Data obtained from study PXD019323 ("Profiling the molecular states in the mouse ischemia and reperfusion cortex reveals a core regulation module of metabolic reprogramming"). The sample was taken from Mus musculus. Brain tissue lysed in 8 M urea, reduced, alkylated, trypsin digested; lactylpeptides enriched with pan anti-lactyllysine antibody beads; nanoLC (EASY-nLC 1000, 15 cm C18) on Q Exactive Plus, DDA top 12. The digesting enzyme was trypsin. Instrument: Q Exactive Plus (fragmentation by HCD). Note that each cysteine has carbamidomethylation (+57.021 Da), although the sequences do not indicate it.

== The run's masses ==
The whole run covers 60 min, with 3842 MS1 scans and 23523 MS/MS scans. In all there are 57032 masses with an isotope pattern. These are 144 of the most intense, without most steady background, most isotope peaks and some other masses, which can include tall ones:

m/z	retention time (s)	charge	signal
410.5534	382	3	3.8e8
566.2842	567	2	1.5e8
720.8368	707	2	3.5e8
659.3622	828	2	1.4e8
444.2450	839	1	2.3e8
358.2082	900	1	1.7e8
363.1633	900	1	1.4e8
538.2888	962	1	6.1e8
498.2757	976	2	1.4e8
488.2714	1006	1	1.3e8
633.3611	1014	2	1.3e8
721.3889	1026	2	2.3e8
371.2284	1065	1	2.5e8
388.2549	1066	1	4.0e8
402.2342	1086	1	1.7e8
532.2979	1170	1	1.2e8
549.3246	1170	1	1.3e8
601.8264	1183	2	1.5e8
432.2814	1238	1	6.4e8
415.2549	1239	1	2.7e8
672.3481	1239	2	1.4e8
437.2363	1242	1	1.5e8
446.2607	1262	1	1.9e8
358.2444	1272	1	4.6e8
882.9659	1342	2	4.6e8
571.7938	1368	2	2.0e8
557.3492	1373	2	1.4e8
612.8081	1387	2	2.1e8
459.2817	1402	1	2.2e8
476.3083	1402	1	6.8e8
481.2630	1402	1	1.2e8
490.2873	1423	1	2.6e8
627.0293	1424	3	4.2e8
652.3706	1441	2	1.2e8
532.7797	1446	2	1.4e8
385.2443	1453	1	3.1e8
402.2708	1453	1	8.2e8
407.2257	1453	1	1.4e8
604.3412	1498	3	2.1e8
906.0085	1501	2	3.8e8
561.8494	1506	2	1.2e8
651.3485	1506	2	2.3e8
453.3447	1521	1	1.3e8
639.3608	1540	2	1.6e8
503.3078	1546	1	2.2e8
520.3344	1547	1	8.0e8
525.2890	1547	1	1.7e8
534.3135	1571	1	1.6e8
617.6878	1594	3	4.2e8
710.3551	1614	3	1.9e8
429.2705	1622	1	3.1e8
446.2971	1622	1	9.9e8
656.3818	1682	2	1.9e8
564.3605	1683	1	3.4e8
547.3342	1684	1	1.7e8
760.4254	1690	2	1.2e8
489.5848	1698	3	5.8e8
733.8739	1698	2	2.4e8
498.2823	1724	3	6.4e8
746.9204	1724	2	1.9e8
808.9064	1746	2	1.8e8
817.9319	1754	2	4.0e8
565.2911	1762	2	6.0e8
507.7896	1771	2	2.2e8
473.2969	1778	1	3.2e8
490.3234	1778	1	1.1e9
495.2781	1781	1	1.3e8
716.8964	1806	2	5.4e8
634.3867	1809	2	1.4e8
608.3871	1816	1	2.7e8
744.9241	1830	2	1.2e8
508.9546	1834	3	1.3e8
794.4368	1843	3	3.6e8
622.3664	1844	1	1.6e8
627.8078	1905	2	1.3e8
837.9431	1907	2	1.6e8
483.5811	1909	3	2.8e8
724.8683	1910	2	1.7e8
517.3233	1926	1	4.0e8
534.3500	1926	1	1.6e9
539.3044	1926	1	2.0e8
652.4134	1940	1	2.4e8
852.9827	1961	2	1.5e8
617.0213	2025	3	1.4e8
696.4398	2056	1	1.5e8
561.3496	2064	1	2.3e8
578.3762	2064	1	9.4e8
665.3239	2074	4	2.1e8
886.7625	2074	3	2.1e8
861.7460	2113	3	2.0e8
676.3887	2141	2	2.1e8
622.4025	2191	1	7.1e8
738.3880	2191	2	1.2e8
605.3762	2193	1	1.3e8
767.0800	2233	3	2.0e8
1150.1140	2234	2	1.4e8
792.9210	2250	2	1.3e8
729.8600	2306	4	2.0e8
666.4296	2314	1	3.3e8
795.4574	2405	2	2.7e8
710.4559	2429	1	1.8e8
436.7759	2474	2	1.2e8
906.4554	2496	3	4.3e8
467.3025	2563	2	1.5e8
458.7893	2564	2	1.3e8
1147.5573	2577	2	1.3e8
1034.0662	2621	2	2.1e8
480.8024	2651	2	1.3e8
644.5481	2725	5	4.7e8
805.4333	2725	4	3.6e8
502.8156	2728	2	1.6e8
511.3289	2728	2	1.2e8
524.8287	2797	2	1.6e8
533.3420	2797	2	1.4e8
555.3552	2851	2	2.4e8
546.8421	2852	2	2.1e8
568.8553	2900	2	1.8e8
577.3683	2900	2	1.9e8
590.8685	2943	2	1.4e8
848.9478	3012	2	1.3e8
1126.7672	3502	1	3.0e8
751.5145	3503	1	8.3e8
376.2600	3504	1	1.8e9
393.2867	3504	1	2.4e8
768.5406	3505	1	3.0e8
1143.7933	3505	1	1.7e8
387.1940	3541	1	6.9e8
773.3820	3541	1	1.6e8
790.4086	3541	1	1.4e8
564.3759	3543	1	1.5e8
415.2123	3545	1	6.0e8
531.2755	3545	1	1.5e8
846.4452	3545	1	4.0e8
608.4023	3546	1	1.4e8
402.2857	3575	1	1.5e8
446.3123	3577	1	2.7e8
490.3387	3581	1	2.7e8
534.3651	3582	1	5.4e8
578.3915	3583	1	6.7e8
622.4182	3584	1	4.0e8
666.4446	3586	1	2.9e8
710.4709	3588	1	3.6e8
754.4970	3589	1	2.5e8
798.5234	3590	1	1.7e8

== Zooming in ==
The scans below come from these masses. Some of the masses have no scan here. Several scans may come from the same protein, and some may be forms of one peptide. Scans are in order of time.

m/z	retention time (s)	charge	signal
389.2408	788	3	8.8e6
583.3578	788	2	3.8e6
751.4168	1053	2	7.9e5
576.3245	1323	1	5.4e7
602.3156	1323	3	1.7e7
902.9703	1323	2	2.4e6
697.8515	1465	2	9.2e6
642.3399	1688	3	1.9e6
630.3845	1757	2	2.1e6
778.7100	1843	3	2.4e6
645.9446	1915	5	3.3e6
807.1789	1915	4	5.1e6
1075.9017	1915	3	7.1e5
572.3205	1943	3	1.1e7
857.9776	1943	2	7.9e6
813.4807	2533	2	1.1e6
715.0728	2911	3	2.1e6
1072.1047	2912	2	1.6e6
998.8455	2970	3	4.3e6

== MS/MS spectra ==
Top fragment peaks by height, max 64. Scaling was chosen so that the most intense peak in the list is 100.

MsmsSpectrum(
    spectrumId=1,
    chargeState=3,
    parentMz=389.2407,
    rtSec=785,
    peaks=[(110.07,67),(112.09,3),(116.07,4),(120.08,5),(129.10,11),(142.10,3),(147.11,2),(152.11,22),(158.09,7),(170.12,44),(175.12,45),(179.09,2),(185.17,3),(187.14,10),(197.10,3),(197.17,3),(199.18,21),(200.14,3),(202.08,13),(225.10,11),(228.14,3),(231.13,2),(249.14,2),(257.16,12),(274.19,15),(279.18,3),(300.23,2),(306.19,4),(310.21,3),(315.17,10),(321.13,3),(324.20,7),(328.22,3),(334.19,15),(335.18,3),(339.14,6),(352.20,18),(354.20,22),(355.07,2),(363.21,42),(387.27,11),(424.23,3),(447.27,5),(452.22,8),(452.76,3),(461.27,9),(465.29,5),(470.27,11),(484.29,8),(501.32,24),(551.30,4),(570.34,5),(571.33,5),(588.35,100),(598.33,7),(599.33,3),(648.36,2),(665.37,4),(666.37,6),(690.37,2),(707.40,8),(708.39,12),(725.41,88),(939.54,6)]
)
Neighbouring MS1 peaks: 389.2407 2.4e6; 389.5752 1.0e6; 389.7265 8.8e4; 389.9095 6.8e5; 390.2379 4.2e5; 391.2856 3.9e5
Fragment assignments: 588.35 = y5, 725.41 = y6, 110.07 = immonium H, 175.12 = y1, 363.21 = y6(2+), 501.32 = y4, 354.20 = y6-18(2+), 199.18 = a2, 352.20 = internal-K[hydroxyisobutyryl]H, 274.19 = y2, 202.08 = internal-SN, 257.16 = y2-17, 708.39 = y6-17, 470.27 = y7(2+), 387.27 = y3, 225.10 = internal-HS, 315.17 = internal-SNI, 461.27 = y7-18(2+), 484.29 = y4-17, 707.40 = y6-18, 324.20 = internal-K[hydroxyisobutyryl]H-28, 158.09 = y1-17, 339.14 = internal-HSN, 939.54 = y7, 570.34 = y5-18, 465.29 = internal-LK[hydroxyisobutyryl]H, 328.22 = internal-LK[hydroxyisobutyryl], 200.14 = internal-NI-28, 321.13 = internal-HSN-18, 112.09 = immonium R-17, 228.14 = internal-NI, 197.10 = internal-HS-28, 300.23 = internal-LK[hydroxyisobutyryl]-28
Proposed peptide: LLK[hydroxyisobutyryl]HSNIVR
Conf.: high

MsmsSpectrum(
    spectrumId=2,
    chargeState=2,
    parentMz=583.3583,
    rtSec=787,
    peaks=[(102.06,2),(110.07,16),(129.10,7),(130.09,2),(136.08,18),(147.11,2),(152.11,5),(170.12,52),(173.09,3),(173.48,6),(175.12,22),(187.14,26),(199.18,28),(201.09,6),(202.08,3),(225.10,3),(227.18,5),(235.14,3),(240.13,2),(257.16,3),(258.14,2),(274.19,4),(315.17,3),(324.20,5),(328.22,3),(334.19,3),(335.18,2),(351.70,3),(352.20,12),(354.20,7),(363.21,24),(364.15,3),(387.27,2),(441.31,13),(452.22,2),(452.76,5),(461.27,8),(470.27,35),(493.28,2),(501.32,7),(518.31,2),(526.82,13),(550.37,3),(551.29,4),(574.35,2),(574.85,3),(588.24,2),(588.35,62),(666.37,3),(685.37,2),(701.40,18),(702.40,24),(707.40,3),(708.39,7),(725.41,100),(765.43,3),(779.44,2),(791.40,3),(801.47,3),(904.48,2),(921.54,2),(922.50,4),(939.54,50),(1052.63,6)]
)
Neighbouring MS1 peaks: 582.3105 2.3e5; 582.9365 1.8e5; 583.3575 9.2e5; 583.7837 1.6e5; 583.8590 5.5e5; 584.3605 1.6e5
Same neutral mass as scan 1, at another charge and at about the same time. Shared peaks include scan 1's y2, y3, y4, y5, y6, y6(2+), y7 and y7(2+).
Fragment assignments: 725.41 = y6, 588.35 = y5, 939.54 = y7, 470.27 = y7(2+), 199.18 = a2, 363.21 = y6(2+), 175.12 = y1, 110.07 = immonium H, 441.31 = b3, 526.82 = y8(2+), 352.20 = internal-K[hydroxyisobutyryl]H, 461.27 = y7-18(2+), 708.39 = y6-17, 501.32 = y4, 1052.63 = y8, 227.18 = b2, 324.20 = internal-K[hydroxyisobutyryl]H-28, 274.19 = y2, 707.40 = y6-18, 257.16 = y2-17, 225.10 = internal-HS, 328.22 = internal-LK[hydroxyisobutyryl], 315.17 = internal-SNI, 574.85 = precursor-18(2+) 13C, 202.08 = internal-SN, 921.54 = y7-18, 574.35 = precursor-18(2+), 387.27 = y3, 452.22 = internal-HSNI, 779.44 = b6
Proposed peptide: LLK[hydroxyisobutyryl]HSNIVR
Conf.: high

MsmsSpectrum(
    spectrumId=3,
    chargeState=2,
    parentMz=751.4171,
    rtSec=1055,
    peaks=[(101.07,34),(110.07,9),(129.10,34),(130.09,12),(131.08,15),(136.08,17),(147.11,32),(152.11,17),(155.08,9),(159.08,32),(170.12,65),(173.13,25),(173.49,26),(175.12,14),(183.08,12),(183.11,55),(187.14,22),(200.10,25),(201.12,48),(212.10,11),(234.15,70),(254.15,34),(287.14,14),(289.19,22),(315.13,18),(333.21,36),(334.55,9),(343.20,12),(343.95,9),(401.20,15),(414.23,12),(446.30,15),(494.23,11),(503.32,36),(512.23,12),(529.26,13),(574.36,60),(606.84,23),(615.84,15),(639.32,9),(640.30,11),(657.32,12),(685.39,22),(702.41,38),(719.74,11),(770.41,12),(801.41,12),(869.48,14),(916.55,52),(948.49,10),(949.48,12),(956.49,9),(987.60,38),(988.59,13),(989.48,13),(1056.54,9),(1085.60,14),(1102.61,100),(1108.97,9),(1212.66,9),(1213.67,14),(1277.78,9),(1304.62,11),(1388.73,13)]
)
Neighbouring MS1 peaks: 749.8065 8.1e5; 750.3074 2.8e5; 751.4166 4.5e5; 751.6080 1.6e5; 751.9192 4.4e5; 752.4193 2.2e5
Fragment assignments: 1102.61 = y10, 234.15 = y2, 574.36 = y6, 183.11 = b2-18, 916.55 = y8, 201.12 = b2, 702.41 = y7, 987.60 = y9, 333.21 = y3, 503.32 = y5, 129.10 = y1-18, 101.07 = immonium Q, 254.15 = b3-18, 147.11 = y1, 159.08 = internal-SA, 173.13 = a2, 200.10 = internal-AQ, 606.84 = y11-18(2+), 685.39 = y7-17, 315.13 = internal-AQD, 131.08 = internal-SA-28, 615.84 = y11(2+), 401.20 = internal-DAK[hydroxyisobutyryl], 446.30 = y4, 1213.67 = y11-17, 287.14 = internal-SAQ, 1085.60 = y10-17, 529.26 = internal-QDAK[hydroxyisobutyryl], 1388.73 = y13, 343.20 = y7-17(2+), 130.09 = y1-17, 414.23 = internal-AK[hydroxyisobutyryl]Q, 1212.66 = y11-18, 1056.54 = b10
Proposed peptide: ISAQDAK[hydroxyisobutyryl]QAGLVSK
Conf.: high

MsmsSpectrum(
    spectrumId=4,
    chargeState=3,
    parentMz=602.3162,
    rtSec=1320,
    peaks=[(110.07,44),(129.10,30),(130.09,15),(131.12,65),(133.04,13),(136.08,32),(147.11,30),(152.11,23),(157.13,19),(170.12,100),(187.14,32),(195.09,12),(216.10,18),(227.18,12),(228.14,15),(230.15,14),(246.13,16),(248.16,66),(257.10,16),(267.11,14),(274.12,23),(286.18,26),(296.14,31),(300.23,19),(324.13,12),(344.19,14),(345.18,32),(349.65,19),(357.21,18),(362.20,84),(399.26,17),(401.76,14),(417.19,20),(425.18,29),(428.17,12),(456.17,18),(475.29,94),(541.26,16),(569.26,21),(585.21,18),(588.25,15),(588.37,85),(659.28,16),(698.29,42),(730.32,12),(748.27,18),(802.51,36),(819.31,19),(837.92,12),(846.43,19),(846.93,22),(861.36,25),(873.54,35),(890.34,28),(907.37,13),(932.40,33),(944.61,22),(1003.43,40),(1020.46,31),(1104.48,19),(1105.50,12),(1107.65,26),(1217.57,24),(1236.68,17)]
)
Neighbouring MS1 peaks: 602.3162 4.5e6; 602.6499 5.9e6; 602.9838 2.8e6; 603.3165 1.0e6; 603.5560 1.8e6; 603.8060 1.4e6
Fragment assignments: 475.29 = y4, 588.37 = y5, 362.20 = y3, 248.16 = y2, 110.07 = immonium H, 698.29 = b6, 1003.43 = b9, 802.51 = y6, 873.54 = y7, 932.40 = b8, 136.08 = immonium Y, 345.18 = y3-17, 296.14 = internal-TGH, 129.10 = y1-18, 147.11 = y1, 425.18 = internal-TGHE, 286.18 = y5-17(2+), 1107.65 = y9, 861.36 = b7, 1217.57 = b10, 274.12 = b2, 846.93 = y14(2+) 13C, 569.26 = b5, 846.43 = y14(2+), 349.65 = b6(2+), 456.17 = internal-CTGH, 357.21 = internal-AAK[hydroxyisobutyryl], 216.10 = internal-NT, 399.26 = internal-AK[hydroxyisobutyryl]I, 1236.68 = y10, 541.26 = a5, 246.13 = a2, 228.14 = internal-IN, 130.09 = y1-17, 230.15 = y2-18, 267.11 = internal-HE, 344.19 = y3-18, 401.76 = y6(2+), 133.04 = immonium C(cam), 195.09 = internal-GH, 324.13 = internal-GHE, 227.18 = internal-II, 837.92 = y14-17(2+)
Proposed peptide: LCTGHEYAAK[hydroxyisobutyryl]IINTK
Conf.: high

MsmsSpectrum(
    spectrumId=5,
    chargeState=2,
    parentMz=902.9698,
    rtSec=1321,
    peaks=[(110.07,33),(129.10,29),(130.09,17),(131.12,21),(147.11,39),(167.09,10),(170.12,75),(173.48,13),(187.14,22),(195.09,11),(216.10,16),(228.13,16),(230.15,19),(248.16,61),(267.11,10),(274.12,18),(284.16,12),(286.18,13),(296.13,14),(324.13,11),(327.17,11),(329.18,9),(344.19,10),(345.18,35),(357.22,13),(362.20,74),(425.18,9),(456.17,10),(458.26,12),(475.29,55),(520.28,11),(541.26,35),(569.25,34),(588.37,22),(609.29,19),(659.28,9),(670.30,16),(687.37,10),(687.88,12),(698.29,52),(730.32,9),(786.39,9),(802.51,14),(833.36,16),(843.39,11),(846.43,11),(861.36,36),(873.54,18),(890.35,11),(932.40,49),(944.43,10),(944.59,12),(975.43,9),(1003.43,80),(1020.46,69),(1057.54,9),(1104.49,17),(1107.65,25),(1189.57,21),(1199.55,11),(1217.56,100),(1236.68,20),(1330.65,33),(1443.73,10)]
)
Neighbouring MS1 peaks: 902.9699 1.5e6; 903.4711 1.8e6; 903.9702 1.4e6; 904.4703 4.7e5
Same neutral mass as scan 4, in a different charge state and at about the same time. Recurring here: that scan's y3, y4, y5, y6, y7, y9, y10 and y14(2+).
Fragment assignments: 1217.56 = b10, 1003.43 = b9, 362.20 = y3, 248.16 = y2, 475.29 = y4, 698.29 = b6, 932.40 = b8, 147.11 = y1, 861.36 = b7, 541.26 = a5, 345.18 = y3-17, 569.25 = b5, 110.07 = immonium H, 1330.65 = b11, 129.10 = y1-18, 1107.65 = y9, 588.37 = y5, 1189.57 = a10, 1236.68 = y10, 230.15 = y2-18, 609.29 = b10(2+), 873.54 = y7, 274.12 = b2, 130.09 = y1-17, 670.30 = a6, 216.10 = internal-NT, 228.13 = internal-IN, 296.13 = internal-TGH, 802.51 = y6, 357.22 = internal-AAK[hydroxyisobutyryl], 286.18 = internal-AK[hydroxyisobutyryl], 944.59 = y8, 687.88 = y11(2+) 13C, 458.26 = y4-17, 324.13 = internal-GHE, 1199.55 = b10-18, 846.43 = y14(2+), 520.28 = internal-YAAK[hydroxyisobutyryl], 195.09 = internal-GH, 687.37 = y11(2+), 456.17 = internal-CTGH, 167.09 = internal-GH-28, 344.19 = y3-18, 1443.73 = b12, 267.11 = internal-HE, 425.18 = internal-TGHE, 329.18 = internal-INT
Proposed peptide: LCTGHEYAAK[hydroxyisobutyryl]IINTK
Conf.: high

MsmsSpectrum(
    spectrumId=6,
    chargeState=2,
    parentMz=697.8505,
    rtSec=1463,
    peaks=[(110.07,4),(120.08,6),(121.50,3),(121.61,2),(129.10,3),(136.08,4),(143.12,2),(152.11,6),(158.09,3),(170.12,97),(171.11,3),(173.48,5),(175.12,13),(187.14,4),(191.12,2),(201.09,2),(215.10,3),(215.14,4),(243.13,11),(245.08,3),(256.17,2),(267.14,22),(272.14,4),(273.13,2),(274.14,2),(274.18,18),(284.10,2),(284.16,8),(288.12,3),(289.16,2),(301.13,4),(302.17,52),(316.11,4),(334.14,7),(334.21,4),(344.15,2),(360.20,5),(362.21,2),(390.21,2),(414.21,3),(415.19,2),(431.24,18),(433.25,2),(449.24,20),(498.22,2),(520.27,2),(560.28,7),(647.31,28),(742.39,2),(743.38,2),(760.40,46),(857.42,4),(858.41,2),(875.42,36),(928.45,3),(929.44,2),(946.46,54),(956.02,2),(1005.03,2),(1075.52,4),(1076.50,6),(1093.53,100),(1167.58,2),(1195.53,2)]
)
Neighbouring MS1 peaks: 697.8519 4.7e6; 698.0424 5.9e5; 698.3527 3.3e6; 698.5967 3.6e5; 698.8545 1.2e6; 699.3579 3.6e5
Fragment assignments: 1093.53 = y10, 946.46 = y9, 302.17 = b2, 760.40 = y7, 875.42 = y8, 647.31 = y6, 449.24 = b3, 274.18 = a2, 431.24 = y4, 175.12 = y1, 284.16 = b2-18, 560.28 = y5, 334.14 = internal-FAD, 1076.50 = y10-17, 120.08 = immonium F, 360.20 = y3, 272.14 = y2-17, 1075.52 = y10-18, 334.21 = internal-K[hydroxyisobutyryl]F-28, 857.42 = y8-18, 158.09 = y1-17, 928.45 = y9-18, 288.12 = internal-SEA, 414.21 = y4-17, 201.09 = internal-EA, 289.16 = y2, 362.21 = internal-K[hydroxyisobutyryl]F, 742.39 = y7-18, 433.25 = internal-K[hydroxyisobutyryl]FA, 520.27 = b4
Proposed peptide: SK[hydroxyisobutyryl]FADLSEAANR
Conf.: high

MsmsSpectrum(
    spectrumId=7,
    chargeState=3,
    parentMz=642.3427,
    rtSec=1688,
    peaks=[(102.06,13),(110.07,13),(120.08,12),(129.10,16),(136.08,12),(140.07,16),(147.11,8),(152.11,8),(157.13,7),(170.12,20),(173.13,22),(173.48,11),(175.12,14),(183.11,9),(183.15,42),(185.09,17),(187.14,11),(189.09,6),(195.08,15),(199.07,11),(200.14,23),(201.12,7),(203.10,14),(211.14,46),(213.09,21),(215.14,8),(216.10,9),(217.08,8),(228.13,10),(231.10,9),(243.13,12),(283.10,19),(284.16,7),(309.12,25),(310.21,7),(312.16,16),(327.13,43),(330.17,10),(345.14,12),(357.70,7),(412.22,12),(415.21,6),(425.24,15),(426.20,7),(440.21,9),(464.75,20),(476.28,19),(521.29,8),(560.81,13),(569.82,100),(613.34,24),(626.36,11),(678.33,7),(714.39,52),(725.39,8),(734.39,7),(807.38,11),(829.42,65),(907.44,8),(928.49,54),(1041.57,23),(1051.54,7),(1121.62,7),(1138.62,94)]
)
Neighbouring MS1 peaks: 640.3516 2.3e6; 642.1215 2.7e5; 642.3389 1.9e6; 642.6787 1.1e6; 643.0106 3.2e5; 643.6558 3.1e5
Fragment assignments: 569.82 = y9(2+), 1138.62 = y9, 829.42 = y6, 928.49 = y7, 714.39 = y5, 211.14 = internal-LP, 327.13 = b3-18, 183.15 = internal-LP-28, 613.34 = y4, 200.14 = internal-NL-28, 1041.57 = y8, 173.13 = internal-SL-28, 213.09 = b2-18, 464.75 = y7(2+), 476.28 = y3, 312.16 = internal-LES-18, 425.24 = internal-PLVD, 203.10 = a2, 175.12 = y1, 102.06 = a1, 560.81 = y9-18(2+), 110.07 = immonium H, 345.14 = b3, 243.13 = internal-LE, 199.07 = internal-ES-18, 626.36 = y10(2+), 228.13 = internal-NL, 330.17 = internal-LES, 440.21 = b4-18, 216.10 = internal-TN, 231.10 = b2, 183.11 = internal-SL-18, 521.29 = y8(2+), 217.08 = internal-ES, 215.14 = internal-LE-28, 725.39 = y12-18(2+), 201.12 = internal-SL, 734.39 = y12(2+), 357.70 = y5(2+), 310.21 = internal-PLV, 189.09 = internal-ES-28, 415.21 = y6(2+)
Proposed peptide: ETNLESLPLVDTHSK[hydroxyisobutyryl]R
Conf.: high

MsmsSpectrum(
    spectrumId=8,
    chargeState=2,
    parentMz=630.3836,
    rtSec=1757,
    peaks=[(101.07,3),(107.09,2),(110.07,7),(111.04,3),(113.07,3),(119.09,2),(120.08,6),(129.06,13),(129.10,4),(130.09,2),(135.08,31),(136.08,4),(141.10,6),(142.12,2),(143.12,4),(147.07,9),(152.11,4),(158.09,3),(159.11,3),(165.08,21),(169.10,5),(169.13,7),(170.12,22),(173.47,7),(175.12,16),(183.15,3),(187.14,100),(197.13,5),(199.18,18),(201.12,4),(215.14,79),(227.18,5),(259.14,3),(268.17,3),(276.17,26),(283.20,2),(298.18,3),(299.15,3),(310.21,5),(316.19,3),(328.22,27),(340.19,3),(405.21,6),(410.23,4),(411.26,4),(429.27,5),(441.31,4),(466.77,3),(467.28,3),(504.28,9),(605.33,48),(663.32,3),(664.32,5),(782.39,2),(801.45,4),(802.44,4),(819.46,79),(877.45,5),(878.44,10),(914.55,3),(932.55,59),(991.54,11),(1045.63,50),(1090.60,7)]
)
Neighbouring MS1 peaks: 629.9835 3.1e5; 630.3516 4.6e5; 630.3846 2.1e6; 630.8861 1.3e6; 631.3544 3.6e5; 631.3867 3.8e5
Fragment assignments: 187.14 = a2, 215.14 = b2, 819.46 = y6, 932.55 = y7, 1045.63 = y8, 605.33 = y5, 328.22 = b3, 276.17 = y2, 199.18 = internal-LL-28, 175.12 = y1, 504.28 = y4, 405.21 = y3, 429.27 = internal-IK[hydroxyisobutyryl]T, 197.13 = b2-18, 310.21 = b3-18, 227.18 = internal-LL, 410.23 = y6(2+), 201.12 = internal-TV, 801.45 = y6-18, 802.44 = y6-17, 411.26 = internal-IK[hydroxyisobutyryl]T-18, 441.31 = b4, 158.09 = y1-17, 259.14 = y2-17, 316.19 = internal-K[hydroxyisobutyryl]T, 467.28 = y7(2+) 13C, 298.18 = internal-K[hydroxyisobutyryl]T-18, 466.77 = y7(2+)
Proposed peptide: TLLIK[hydroxyisobutyryl]TVETR
Conf.: high

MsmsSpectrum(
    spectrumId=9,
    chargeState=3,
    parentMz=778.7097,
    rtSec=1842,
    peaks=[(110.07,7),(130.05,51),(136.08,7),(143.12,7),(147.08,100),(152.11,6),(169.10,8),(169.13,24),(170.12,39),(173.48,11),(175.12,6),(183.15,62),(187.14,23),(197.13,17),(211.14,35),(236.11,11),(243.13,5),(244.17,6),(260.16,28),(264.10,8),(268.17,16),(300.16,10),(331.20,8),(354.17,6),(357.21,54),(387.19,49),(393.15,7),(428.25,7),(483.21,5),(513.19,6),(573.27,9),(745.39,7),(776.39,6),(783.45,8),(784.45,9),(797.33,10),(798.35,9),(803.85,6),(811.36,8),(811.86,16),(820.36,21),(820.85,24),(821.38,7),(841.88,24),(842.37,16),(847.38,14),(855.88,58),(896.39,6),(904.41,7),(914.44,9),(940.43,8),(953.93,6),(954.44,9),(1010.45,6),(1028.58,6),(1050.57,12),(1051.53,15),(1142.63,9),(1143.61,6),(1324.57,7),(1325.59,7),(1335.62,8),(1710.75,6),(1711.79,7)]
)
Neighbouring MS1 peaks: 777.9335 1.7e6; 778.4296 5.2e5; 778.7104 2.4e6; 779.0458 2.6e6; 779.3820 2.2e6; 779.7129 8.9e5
Fragment assignments: 147.08 = y1, 183.15 = internal-PL-28, 855.88 = b14(2+), 357.21 = y3, 130.05 = y1-17, 387.19 = b3, 211.14 = internal-PL, 260.16 = y2, 169.13 = internal-PV-28, 820.85 = b13(2+) 13C, 820.36 = b13(2+), 197.13 = internal-PV, 268.17 = internal-APV, 811.86 = b13-17(2+), 954.44 = b16(2+) 13C, 798.35 = b6-17, 573.27 = b4, 914.44 = b7, 1335.62 = b10, 811.36 = b13-18(2+), 169.10 = internal-AP, 110.07 = immonium H, 428.25 = y4, 904.41 = b15(2+), 1710.75 = b14, 953.93 = b16(2+), 243.13 = y2-17
Proposed peptide: DGK[hydroxyisobutyryl]WQNVHFHCSGAPVAPLQ
Conf.: high

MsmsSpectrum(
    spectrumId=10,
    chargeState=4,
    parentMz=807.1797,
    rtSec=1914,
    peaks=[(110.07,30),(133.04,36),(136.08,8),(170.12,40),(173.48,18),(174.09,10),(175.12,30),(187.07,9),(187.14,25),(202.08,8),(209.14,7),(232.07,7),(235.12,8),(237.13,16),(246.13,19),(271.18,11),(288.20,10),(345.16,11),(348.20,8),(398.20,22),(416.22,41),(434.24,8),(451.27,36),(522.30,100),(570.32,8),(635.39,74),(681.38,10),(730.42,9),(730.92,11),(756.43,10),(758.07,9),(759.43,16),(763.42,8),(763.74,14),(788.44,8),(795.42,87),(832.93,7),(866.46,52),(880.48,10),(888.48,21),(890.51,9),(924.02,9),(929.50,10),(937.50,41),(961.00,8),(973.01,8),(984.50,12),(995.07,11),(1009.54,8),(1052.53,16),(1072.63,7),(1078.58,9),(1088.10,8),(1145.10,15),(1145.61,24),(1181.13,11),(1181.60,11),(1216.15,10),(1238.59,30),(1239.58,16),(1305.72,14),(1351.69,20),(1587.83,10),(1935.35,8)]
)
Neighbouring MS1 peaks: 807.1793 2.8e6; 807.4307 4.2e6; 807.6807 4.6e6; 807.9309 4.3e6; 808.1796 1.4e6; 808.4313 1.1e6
Fragment assignments: 522.30 = y4, 795.42 = y6, 635.39 = y5, 866.46 = y7, 416.22 = b3, 937.50 = y8, 451.27 = y3, 133.04 = immonium C(cam), 1238.59 = y11, 110.07 = immonium H, 175.12 = y1, 1145.61 = b20(2+) 13C, 398.20 = b3-18, 888.48 = b15(2+), 1351.69 = y12, 237.13 = internal-HV, 1052.53 = y9, 1145.10 = b20(2+), 1305.72 = b11, 763.74 = b20(3+), 271.18 = y2-17, 345.16 = internal-ACI, 929.50 = b16-17(2+), 288.20 = y2, 174.09 = a2, 1216.15 = b22(2+), 1078.58 = b9, 187.07 = internal-GE, 434.24 = y3-17, 763.42 = b6, 202.08 = b2, 570.32 = internal-PHVHV, 235.12 = internal-PH, 136.08 = immonium Y, 961.00 = y17(2+), 232.07 = internal-AC, 209.14 = internal-HV-28
Proposed peptide: NSK[hydroxyisobutyryl]PIHTTILNPHVHVIGEDAACIAYIR
Conf.: high

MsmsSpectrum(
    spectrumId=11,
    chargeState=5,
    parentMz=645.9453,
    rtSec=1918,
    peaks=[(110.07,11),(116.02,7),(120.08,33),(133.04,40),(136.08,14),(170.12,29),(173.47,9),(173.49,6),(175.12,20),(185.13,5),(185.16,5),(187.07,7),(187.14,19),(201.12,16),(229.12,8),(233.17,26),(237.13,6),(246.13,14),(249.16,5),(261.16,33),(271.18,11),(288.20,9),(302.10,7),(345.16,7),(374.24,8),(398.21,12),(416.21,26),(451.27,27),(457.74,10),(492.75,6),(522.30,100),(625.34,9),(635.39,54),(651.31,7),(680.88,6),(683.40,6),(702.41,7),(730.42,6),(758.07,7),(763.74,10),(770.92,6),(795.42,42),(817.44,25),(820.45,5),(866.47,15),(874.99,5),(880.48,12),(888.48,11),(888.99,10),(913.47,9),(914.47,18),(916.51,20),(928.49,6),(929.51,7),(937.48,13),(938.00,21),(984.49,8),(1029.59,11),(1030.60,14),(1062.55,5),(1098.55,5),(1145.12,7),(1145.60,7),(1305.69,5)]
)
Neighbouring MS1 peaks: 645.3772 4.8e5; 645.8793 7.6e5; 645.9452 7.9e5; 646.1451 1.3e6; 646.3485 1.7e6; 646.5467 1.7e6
Fragment assignments: 522.30 = y4, 635.39 = y5, 795.42 = y6, 133.04 = immonium C(cam), 451.27 = y3, 416.21 = b3, 938.00 = b16(2+), 175.12 = y1, 866.47 = y7, 136.08 = immonium Y, 937.48 = y8, 398.21 = y6(2+), 888.48 = b15(2+), 271.18 = y2-17, 110.07 = immonium H, 763.74 = b20(3+), 288.20 = y2, 1145.12 = b20(2+), 302.10 = internal-GED, 187.07 = internal-GE, 929.51 = b16-17(2+), 345.16 = internal-ACI, 237.13 = internal-HV, 683.40 = internal-PHVHVI, 185.13 = internal-IA, 1305.69 = b11
Proposed peptide: NSK[hydroxyisobutyryl]PIHTTILNPHVHVIGEDAACIAYIR
Conf.: low

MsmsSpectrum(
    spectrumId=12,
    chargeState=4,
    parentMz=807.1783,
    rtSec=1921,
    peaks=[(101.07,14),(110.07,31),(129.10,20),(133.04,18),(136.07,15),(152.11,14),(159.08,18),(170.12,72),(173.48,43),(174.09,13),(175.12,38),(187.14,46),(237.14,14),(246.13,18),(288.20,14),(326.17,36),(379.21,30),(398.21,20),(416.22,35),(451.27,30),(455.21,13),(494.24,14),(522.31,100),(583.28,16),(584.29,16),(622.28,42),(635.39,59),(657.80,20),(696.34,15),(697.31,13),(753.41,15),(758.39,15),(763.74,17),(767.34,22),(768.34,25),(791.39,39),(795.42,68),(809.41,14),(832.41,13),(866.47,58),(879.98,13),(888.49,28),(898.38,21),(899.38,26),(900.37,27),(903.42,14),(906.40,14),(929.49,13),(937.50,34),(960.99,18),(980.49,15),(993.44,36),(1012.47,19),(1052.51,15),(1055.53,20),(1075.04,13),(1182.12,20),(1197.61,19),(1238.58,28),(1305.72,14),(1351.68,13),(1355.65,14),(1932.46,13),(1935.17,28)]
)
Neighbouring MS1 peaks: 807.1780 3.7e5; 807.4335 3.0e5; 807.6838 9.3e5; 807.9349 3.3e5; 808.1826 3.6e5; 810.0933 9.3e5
Same precursor as scan 10 and at about the same time. Shared peaks include scan 10's y5, y6, y7, y8, y9, y11, y12 and y17(2+).
Fragment assignments: 522.31 = y4, 795.42 = y6, 635.39 = y5, 866.47 = y7, 175.12 = y1, 416.22 = b3, 937.50 = y8, 110.07 = immonium H, 451.27 = y3, 888.49 = b15(2+), 1238.58 = y11, 398.21 = y6(2+), 960.99 = y17(2+), 133.04 = immonium C(cam), 763.74 = b20(3+), 136.07 = immonium Y, 1052.51 = y9, 288.20 = y2, 1305.72 = b11, 237.14 = internal-HV, 879.98 = b15-17(2+), 174.09 = a2, 1351.68 = y12, 929.49 = b16-17(2+)
Proposed peptide: NSK[hydroxyisobutyryl]PIHTTILNPHVHVIGEDAACIAYIR
Conf.: high

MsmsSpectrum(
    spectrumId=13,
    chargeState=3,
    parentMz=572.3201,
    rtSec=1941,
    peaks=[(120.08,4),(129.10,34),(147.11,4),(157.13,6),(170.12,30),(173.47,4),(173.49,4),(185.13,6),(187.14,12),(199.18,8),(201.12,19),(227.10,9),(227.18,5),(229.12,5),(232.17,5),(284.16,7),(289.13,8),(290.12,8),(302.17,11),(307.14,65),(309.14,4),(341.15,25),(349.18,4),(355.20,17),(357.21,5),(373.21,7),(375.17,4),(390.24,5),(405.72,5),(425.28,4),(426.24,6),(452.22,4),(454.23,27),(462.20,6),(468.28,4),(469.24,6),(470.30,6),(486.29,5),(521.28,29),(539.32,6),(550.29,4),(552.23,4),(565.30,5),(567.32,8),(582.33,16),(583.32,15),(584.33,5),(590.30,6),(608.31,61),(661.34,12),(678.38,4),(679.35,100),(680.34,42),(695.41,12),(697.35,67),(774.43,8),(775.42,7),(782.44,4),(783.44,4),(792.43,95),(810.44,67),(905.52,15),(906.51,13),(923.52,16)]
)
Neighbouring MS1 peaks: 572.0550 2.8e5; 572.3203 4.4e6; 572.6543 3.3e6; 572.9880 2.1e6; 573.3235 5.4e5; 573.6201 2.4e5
Fragment assignments: 679.35 = y5, 792.43 = y6, 697.35 = b6, 810.44 = b7, 307.14 = y2, 608.31 = y4, 129.10 = y1-18, 521.28 = y3, 454.23 = internal-PENL, 341.15 = internal-PEN, 201.12 = a2, 355.20 = internal-KPE, 923.52 = b8, 905.52 = y7, 302.17 = internal-SK[hydroxyisobutyryl], 227.10 = internal-PE, 199.18 = internal-LL-28, 289.13 = y2-18, 774.43 = y6-18, 567.32 = internal-PENLL, 290.12 = y2-17, 284.16 = internal-SK[hydroxyisobutyryl]-18, 373.21 = internal-ASK[hydroxyisobutyryl], 157.13 = internal-LA-28, 469.24 = internal-KPEN, 462.20 = internal-SK[hydroxyisobutyryl]C, 185.13 = internal-LA, 590.30 = y4-18, 229.12 = b2, 357.21 = b3, 227.18 = internal-LL, 405.72 = b7(2+), 565.30 = b5-18, 349.18 = b6(2+), 782.44 = a7, 468.28 = internal-LKPE, 147.11 = y1, 375.17 = internal-K[hydroxyisobutyryl]C
Proposed peptide: DLKPENLLLASK[hydroxyisobutyryl]CK
Conf.: high

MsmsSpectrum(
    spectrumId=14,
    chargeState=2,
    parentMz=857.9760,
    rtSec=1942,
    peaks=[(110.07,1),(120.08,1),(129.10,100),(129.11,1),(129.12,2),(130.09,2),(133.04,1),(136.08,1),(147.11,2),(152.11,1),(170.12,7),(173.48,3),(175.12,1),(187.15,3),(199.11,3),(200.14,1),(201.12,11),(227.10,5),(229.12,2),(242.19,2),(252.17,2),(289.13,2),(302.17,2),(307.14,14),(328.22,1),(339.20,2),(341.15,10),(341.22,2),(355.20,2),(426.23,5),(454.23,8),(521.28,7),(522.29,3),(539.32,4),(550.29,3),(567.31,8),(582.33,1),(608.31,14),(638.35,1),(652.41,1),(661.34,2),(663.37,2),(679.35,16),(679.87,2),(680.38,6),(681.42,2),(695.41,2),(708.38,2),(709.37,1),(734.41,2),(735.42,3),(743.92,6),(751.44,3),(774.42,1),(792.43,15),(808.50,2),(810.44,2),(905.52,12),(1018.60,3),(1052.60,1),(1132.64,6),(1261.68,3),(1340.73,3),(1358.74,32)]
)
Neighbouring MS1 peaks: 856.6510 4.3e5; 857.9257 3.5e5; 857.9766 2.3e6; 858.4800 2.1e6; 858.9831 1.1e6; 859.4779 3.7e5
The same neutral mass as scan 13, at another charge and at about the same time. Recurring here: that scan's b7, y1, y2, y3, y4, y5, y6 and y7.
Fragment assignments: 129.10 = y1-18, 1358.74 = y11, 679.35 = y5, 792.43 = y6, 608.31 = y4, 307.14 = y2, 905.52 = y7, 201.12 = a2, 341.15 = internal-PEN, 454.23 = internal-PENL, 567.31 = internal-PENLL, 521.28 = y3, 1132.64 = y9, 743.92 = y12(2+), 227.10 = internal-PE, 1261.68 = y10, 1018.60 = y8, 199.11 = internal-PE-28, 1340.73 = y11-18, 147.11 = y1, 130.09 = y1-17, 229.12 = b2, 679.87 = y11(2+), 242.19 = internal-LK, 355.20 = internal-KPE, 302.17 = internal-SK[hydroxyisobutyryl], 810.44 = b7, 289.13 = y2-18, 339.20 = b3-18, 341.22 = internal-NLL, 661.34 = y5-18, 774.42 = y6-18, 133.04 = immonium C(cam)
Proposed peptide: DLKPENLLLASK[hydroxyisobutyryl]CK
Conf.: high

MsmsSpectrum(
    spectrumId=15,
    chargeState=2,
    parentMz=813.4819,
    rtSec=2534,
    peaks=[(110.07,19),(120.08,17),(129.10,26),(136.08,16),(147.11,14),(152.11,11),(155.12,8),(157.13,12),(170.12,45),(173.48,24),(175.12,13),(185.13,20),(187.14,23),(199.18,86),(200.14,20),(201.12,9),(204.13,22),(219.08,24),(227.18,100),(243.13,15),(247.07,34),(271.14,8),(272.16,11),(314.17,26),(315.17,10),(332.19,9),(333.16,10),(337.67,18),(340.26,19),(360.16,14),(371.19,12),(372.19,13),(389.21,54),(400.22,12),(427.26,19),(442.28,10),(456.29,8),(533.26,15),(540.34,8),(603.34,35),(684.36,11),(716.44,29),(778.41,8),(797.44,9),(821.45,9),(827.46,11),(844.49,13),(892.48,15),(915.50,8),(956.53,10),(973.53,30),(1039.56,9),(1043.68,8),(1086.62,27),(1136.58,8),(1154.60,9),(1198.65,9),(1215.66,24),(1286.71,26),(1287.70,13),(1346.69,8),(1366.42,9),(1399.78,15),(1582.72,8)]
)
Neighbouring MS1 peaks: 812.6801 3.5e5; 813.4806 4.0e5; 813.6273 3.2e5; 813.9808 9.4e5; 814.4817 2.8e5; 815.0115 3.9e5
Fragment assignments: 227.18 = b2, 199.18 = a2, 389.21 = y4, 603.34 = y5, 973.53 = y8, 716.44 = y6, 1086.62 = y9, 1286.71 = y11, 314.17 = internal-LAE, 129.10 = y1-18, 1215.66 = y10, 204.13 = y2, 185.13 = internal-LA, 340.26 = b3, 427.26 = internal-LLAE, 243.13 = internal-EL, 1399.78 = y12, 147.11 = y1, 844.49 = y7, 372.19 = y4-17, 371.19 = internal-LEQ, 157.13 = internal-LA-28, 400.22 = internal-K[hydroxyisobutyryl]GQ, 827.46 = y7-17, 272.16 = internal-K[hydroxyisobutyryl]G, 315.17 = y3-17, 1198.65 = y10-17, 332.19 = y3, 540.34 = b5
Proposed peptide: ILLAELEQLK[hydroxyisobutyryl]GQGK
Conf.: high

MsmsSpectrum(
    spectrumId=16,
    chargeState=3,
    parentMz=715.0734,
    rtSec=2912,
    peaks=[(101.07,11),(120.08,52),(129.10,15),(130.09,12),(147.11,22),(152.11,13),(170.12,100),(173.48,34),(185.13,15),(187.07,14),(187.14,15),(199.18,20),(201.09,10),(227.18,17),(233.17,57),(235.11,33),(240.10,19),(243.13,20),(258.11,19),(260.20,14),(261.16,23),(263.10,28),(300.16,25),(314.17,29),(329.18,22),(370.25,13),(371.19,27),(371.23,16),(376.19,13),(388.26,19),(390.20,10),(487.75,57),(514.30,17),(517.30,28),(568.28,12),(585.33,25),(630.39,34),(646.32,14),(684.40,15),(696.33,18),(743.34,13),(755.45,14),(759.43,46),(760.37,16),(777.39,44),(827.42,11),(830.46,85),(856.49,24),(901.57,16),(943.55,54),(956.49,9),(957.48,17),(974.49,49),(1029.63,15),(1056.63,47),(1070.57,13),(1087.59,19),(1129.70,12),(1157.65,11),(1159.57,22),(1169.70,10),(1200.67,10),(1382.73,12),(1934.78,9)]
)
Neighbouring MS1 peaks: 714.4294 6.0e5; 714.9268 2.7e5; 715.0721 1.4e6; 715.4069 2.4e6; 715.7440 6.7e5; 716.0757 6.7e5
Fragment assignments: 830.46 = y7, 487.75 = b7(2+), 233.17 = a2, 943.55 = y8, 120.08 = immonium F, 974.49 = b7, 1056.63 = y9, 759.43 = y6, 630.39 = y5, 314.17 = internal-LAE, 517.30 = y4, 261.16 = b2, 147.11 = y1, 329.18 = internal-NK[hydroxyisobutyryl], 199.18 = internal-IL-28, 243.13 = internal-LE, 388.26 = y3, 240.10 = internal-EQ-18, 258.11 = internal-EQ, 1087.59 = b8, 227.18 = internal-IL, 957.48 = b7-17, 760.37 = b6, 371.23 = y3-17, 684.40 = b11-17(2+), 185.13 = internal-LA, 129.10 = y1-18, 260.20 = y2, 646.32 = b5, 370.25 = y3-18, 1070.57 = b8-17, 743.34 = b6-17, 130.09 = y1-17, 101.07 = immonium Q, 390.20 = b3, 201.09 = internal-AE, 1169.70 = y10, 1200.67 = b9, 956.49 = b7-18
Proposed peptide: FLEQQNK[hydroxyisobutyryl]ILLAELEQLK
Conf.: high

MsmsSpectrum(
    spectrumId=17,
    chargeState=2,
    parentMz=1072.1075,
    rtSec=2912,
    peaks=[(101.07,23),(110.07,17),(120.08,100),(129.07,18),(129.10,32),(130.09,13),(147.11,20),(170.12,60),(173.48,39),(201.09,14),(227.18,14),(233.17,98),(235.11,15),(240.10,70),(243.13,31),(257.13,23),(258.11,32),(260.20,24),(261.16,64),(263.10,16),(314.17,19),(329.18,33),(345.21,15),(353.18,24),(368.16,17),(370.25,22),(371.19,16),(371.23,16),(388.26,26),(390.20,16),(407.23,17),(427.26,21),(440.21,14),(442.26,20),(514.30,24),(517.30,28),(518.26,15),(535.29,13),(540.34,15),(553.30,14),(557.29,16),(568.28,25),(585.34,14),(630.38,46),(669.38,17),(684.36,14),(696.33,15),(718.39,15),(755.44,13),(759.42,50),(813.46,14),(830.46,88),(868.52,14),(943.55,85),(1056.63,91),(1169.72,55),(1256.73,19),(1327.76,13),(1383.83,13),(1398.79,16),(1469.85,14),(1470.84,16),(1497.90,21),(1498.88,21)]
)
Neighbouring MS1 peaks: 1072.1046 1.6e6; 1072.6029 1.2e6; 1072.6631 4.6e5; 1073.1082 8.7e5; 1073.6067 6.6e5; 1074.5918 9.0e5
Same neutral mass as scan 16, at another charge and at about the same time. The peaks in common include that scan's y3, y4, y5, y6, y7, y8, y9 and y10.
Fragment assignments: 120.08 = immonium F, 233.17 = a2, 1056.63 = y9, 830.46 = y7, 943.55 = y8, 240.10 = internal-EQ-18, 261.16 = b2, 1169.72 = y10, 759.42 = y6, 630.38 = y5, 329.18 = internal-NK[hydroxyisobutyryl], 258.11 = internal-EQ, 129.10 = y1-18, 243.13 = internal-LE, 517.30 = y4, 388.26 = y3, 260.20 = y2, 257.13 = internal-QQ, 101.07 = immonium Q, 370.25 = y3-18, 1497.90 = y12, 427.26 = internal-LLAE, 442.26 = internal-NK[hydroxyisobutyryl]I, 147.11 = y1, 314.17 = internal-LAE, 371.23 = y3-17, 390.20 = b3, 518.26 = b4, 201.09 = internal-AE, 227.18 = internal-IL, 130.09 = y1-17, 1383.83 = y11, 535.29 = b8-18(2+)
Proposed peptide: FLEQQNK[hydroxyisobutyryl]ILLAELEQLK
Conf.: high

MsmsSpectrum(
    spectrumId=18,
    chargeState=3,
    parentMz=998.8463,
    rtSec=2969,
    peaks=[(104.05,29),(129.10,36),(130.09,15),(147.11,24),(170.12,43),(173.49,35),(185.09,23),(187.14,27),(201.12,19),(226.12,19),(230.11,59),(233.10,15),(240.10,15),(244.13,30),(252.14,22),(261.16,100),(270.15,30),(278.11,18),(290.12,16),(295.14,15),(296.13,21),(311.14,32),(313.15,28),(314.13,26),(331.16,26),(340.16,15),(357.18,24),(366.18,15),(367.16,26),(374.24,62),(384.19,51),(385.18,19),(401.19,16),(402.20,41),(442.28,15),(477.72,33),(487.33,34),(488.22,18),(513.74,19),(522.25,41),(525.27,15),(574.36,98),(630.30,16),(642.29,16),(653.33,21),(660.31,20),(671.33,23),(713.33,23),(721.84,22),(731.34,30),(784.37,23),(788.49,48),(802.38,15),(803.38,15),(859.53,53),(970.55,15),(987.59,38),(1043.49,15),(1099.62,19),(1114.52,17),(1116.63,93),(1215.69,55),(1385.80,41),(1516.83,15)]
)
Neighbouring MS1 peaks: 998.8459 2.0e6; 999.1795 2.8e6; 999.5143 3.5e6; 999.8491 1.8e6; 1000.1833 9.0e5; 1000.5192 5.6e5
Fragment assignments: 261.16 = y2, 574.36 = y5, 1116.63 = y9, 374.24 = y3, 230.11 = b2, 1215.69 = y10, 859.53 = y7, 384.19 = b4-18, 788.49 = y6, 1385.80 = y12, 402.20 = b4, 987.59 = y8, 129.10 = y1-18, 487.33 = y4, 244.13 = y2-17, 270.15 = internal-TAP, 104.05 = immonium M, 313.15 = b3-18, 314.13 = b3-17, 331.16 = b3, 147.11 = y1, 357.18 = internal-VEQ, 671.33 = b7, 784.37 = b8-18, 252.14 = internal-TAP-18, 653.33 = b7-18, 385.18 = b4-17, 201.12 = internal-SL, 488.22 = internal-PATMS, 1114.52 = b12-18, 401.19 = internal-PATM, 290.12 = internal-TMG, 233.10 = internal-TM, 130.09 = y1-17, 803.38 = b8 13C, 1516.83 = y13, 970.55 = y8-17, 1043.49 = b11-18, 802.38 = b8
Proposed peptide: QTTAPATMSTAASGTTMGLVEQAK[hydroxyisobutyryl]SLLNK
Conf.: high

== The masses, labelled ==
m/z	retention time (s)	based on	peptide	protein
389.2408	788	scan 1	LLK[hydroxyisobutyryl]HSNIVR	Camk2b
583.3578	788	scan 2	LLK[hydroxyisobutyryl]HSNIVR	Camk2b
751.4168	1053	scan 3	ISAQDAK[hydroxyisobutyryl]QAGLVSK	Echs1
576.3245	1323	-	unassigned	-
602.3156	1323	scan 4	LCTGHEYAAK[hydroxyisobutyryl]IINTK	Camk2b
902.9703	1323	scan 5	LCTGHEYAAK[hydroxyisobutyryl]IINTK	Camk2b
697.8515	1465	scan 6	SK[hydroxyisobutyryl]FADLSEAANR	Vim
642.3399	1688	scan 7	ETNLESLPLVDTHSK[hydroxyisobutyryl]R	Vim
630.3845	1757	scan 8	TLLIK[hydroxyisobutyryl]TVETR	Vim
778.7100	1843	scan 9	DGK[hydroxyisobutyryl]WQNVHFHCSGAPVAPLQ	Camk2b
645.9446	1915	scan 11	NSK[hydroxyisobutyryl]PIHTTILNPHVHVIGEDAACIAYIR (only a guess)	Camk2b (or a close relative), if the peptide is right
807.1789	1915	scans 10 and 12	NSK[hydroxyisobutyryl]PIHTTILNPHVHVIGEDAACIAYIR	Camk2b (or a close relative)
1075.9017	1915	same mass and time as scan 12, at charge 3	NSK[hydroxyisobutyryl]PIHTTILNPHVHVIGEDAACIAYIR	Camk2b (or a close relative)
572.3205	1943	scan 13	DLKPENLLLASK[hydroxyisobutyryl]CK	Camk2b (or a close relative)
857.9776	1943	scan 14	DLKPENLLLASK[hydroxyisobutyryl]CK	Camk2b (or a close relative)
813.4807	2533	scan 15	ILLAELEQLK[hydroxyisobutyryl]GQGK	Vim
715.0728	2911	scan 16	FLEQQNK[hydroxyisobutyryl]ILLAELEQLK	Vim
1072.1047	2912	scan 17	FLEQQNK[hydroxyisobutyryl]ILLAELEQLK	Vim
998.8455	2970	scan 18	QTTAPATMSTAASGTTMGLVEQAK[hydroxyisobutyryl]SLLNK	Camk2b

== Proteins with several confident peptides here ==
- Scans 1, 2, 4, 5, 9, 10, 12, 13, 14 and 18: 6 peptides of Calcium/calmodulin-dependent protein kinase type II subunit beta (Camk2b, P28652). These scans cover residues 34-48, 67-75, 136-149, 319-347, 470-497 and 523-542 of its 542 residues. 2 of the peptides could also come from a close relative. Scan 11 may belong here too.
- Scans 6, 7, 8, 15, 16 and 17: 5 peptides of Vimentin (Vim, P20152). These scans cover residues 123-143, 293-304 and 425-450 of its 466 residues.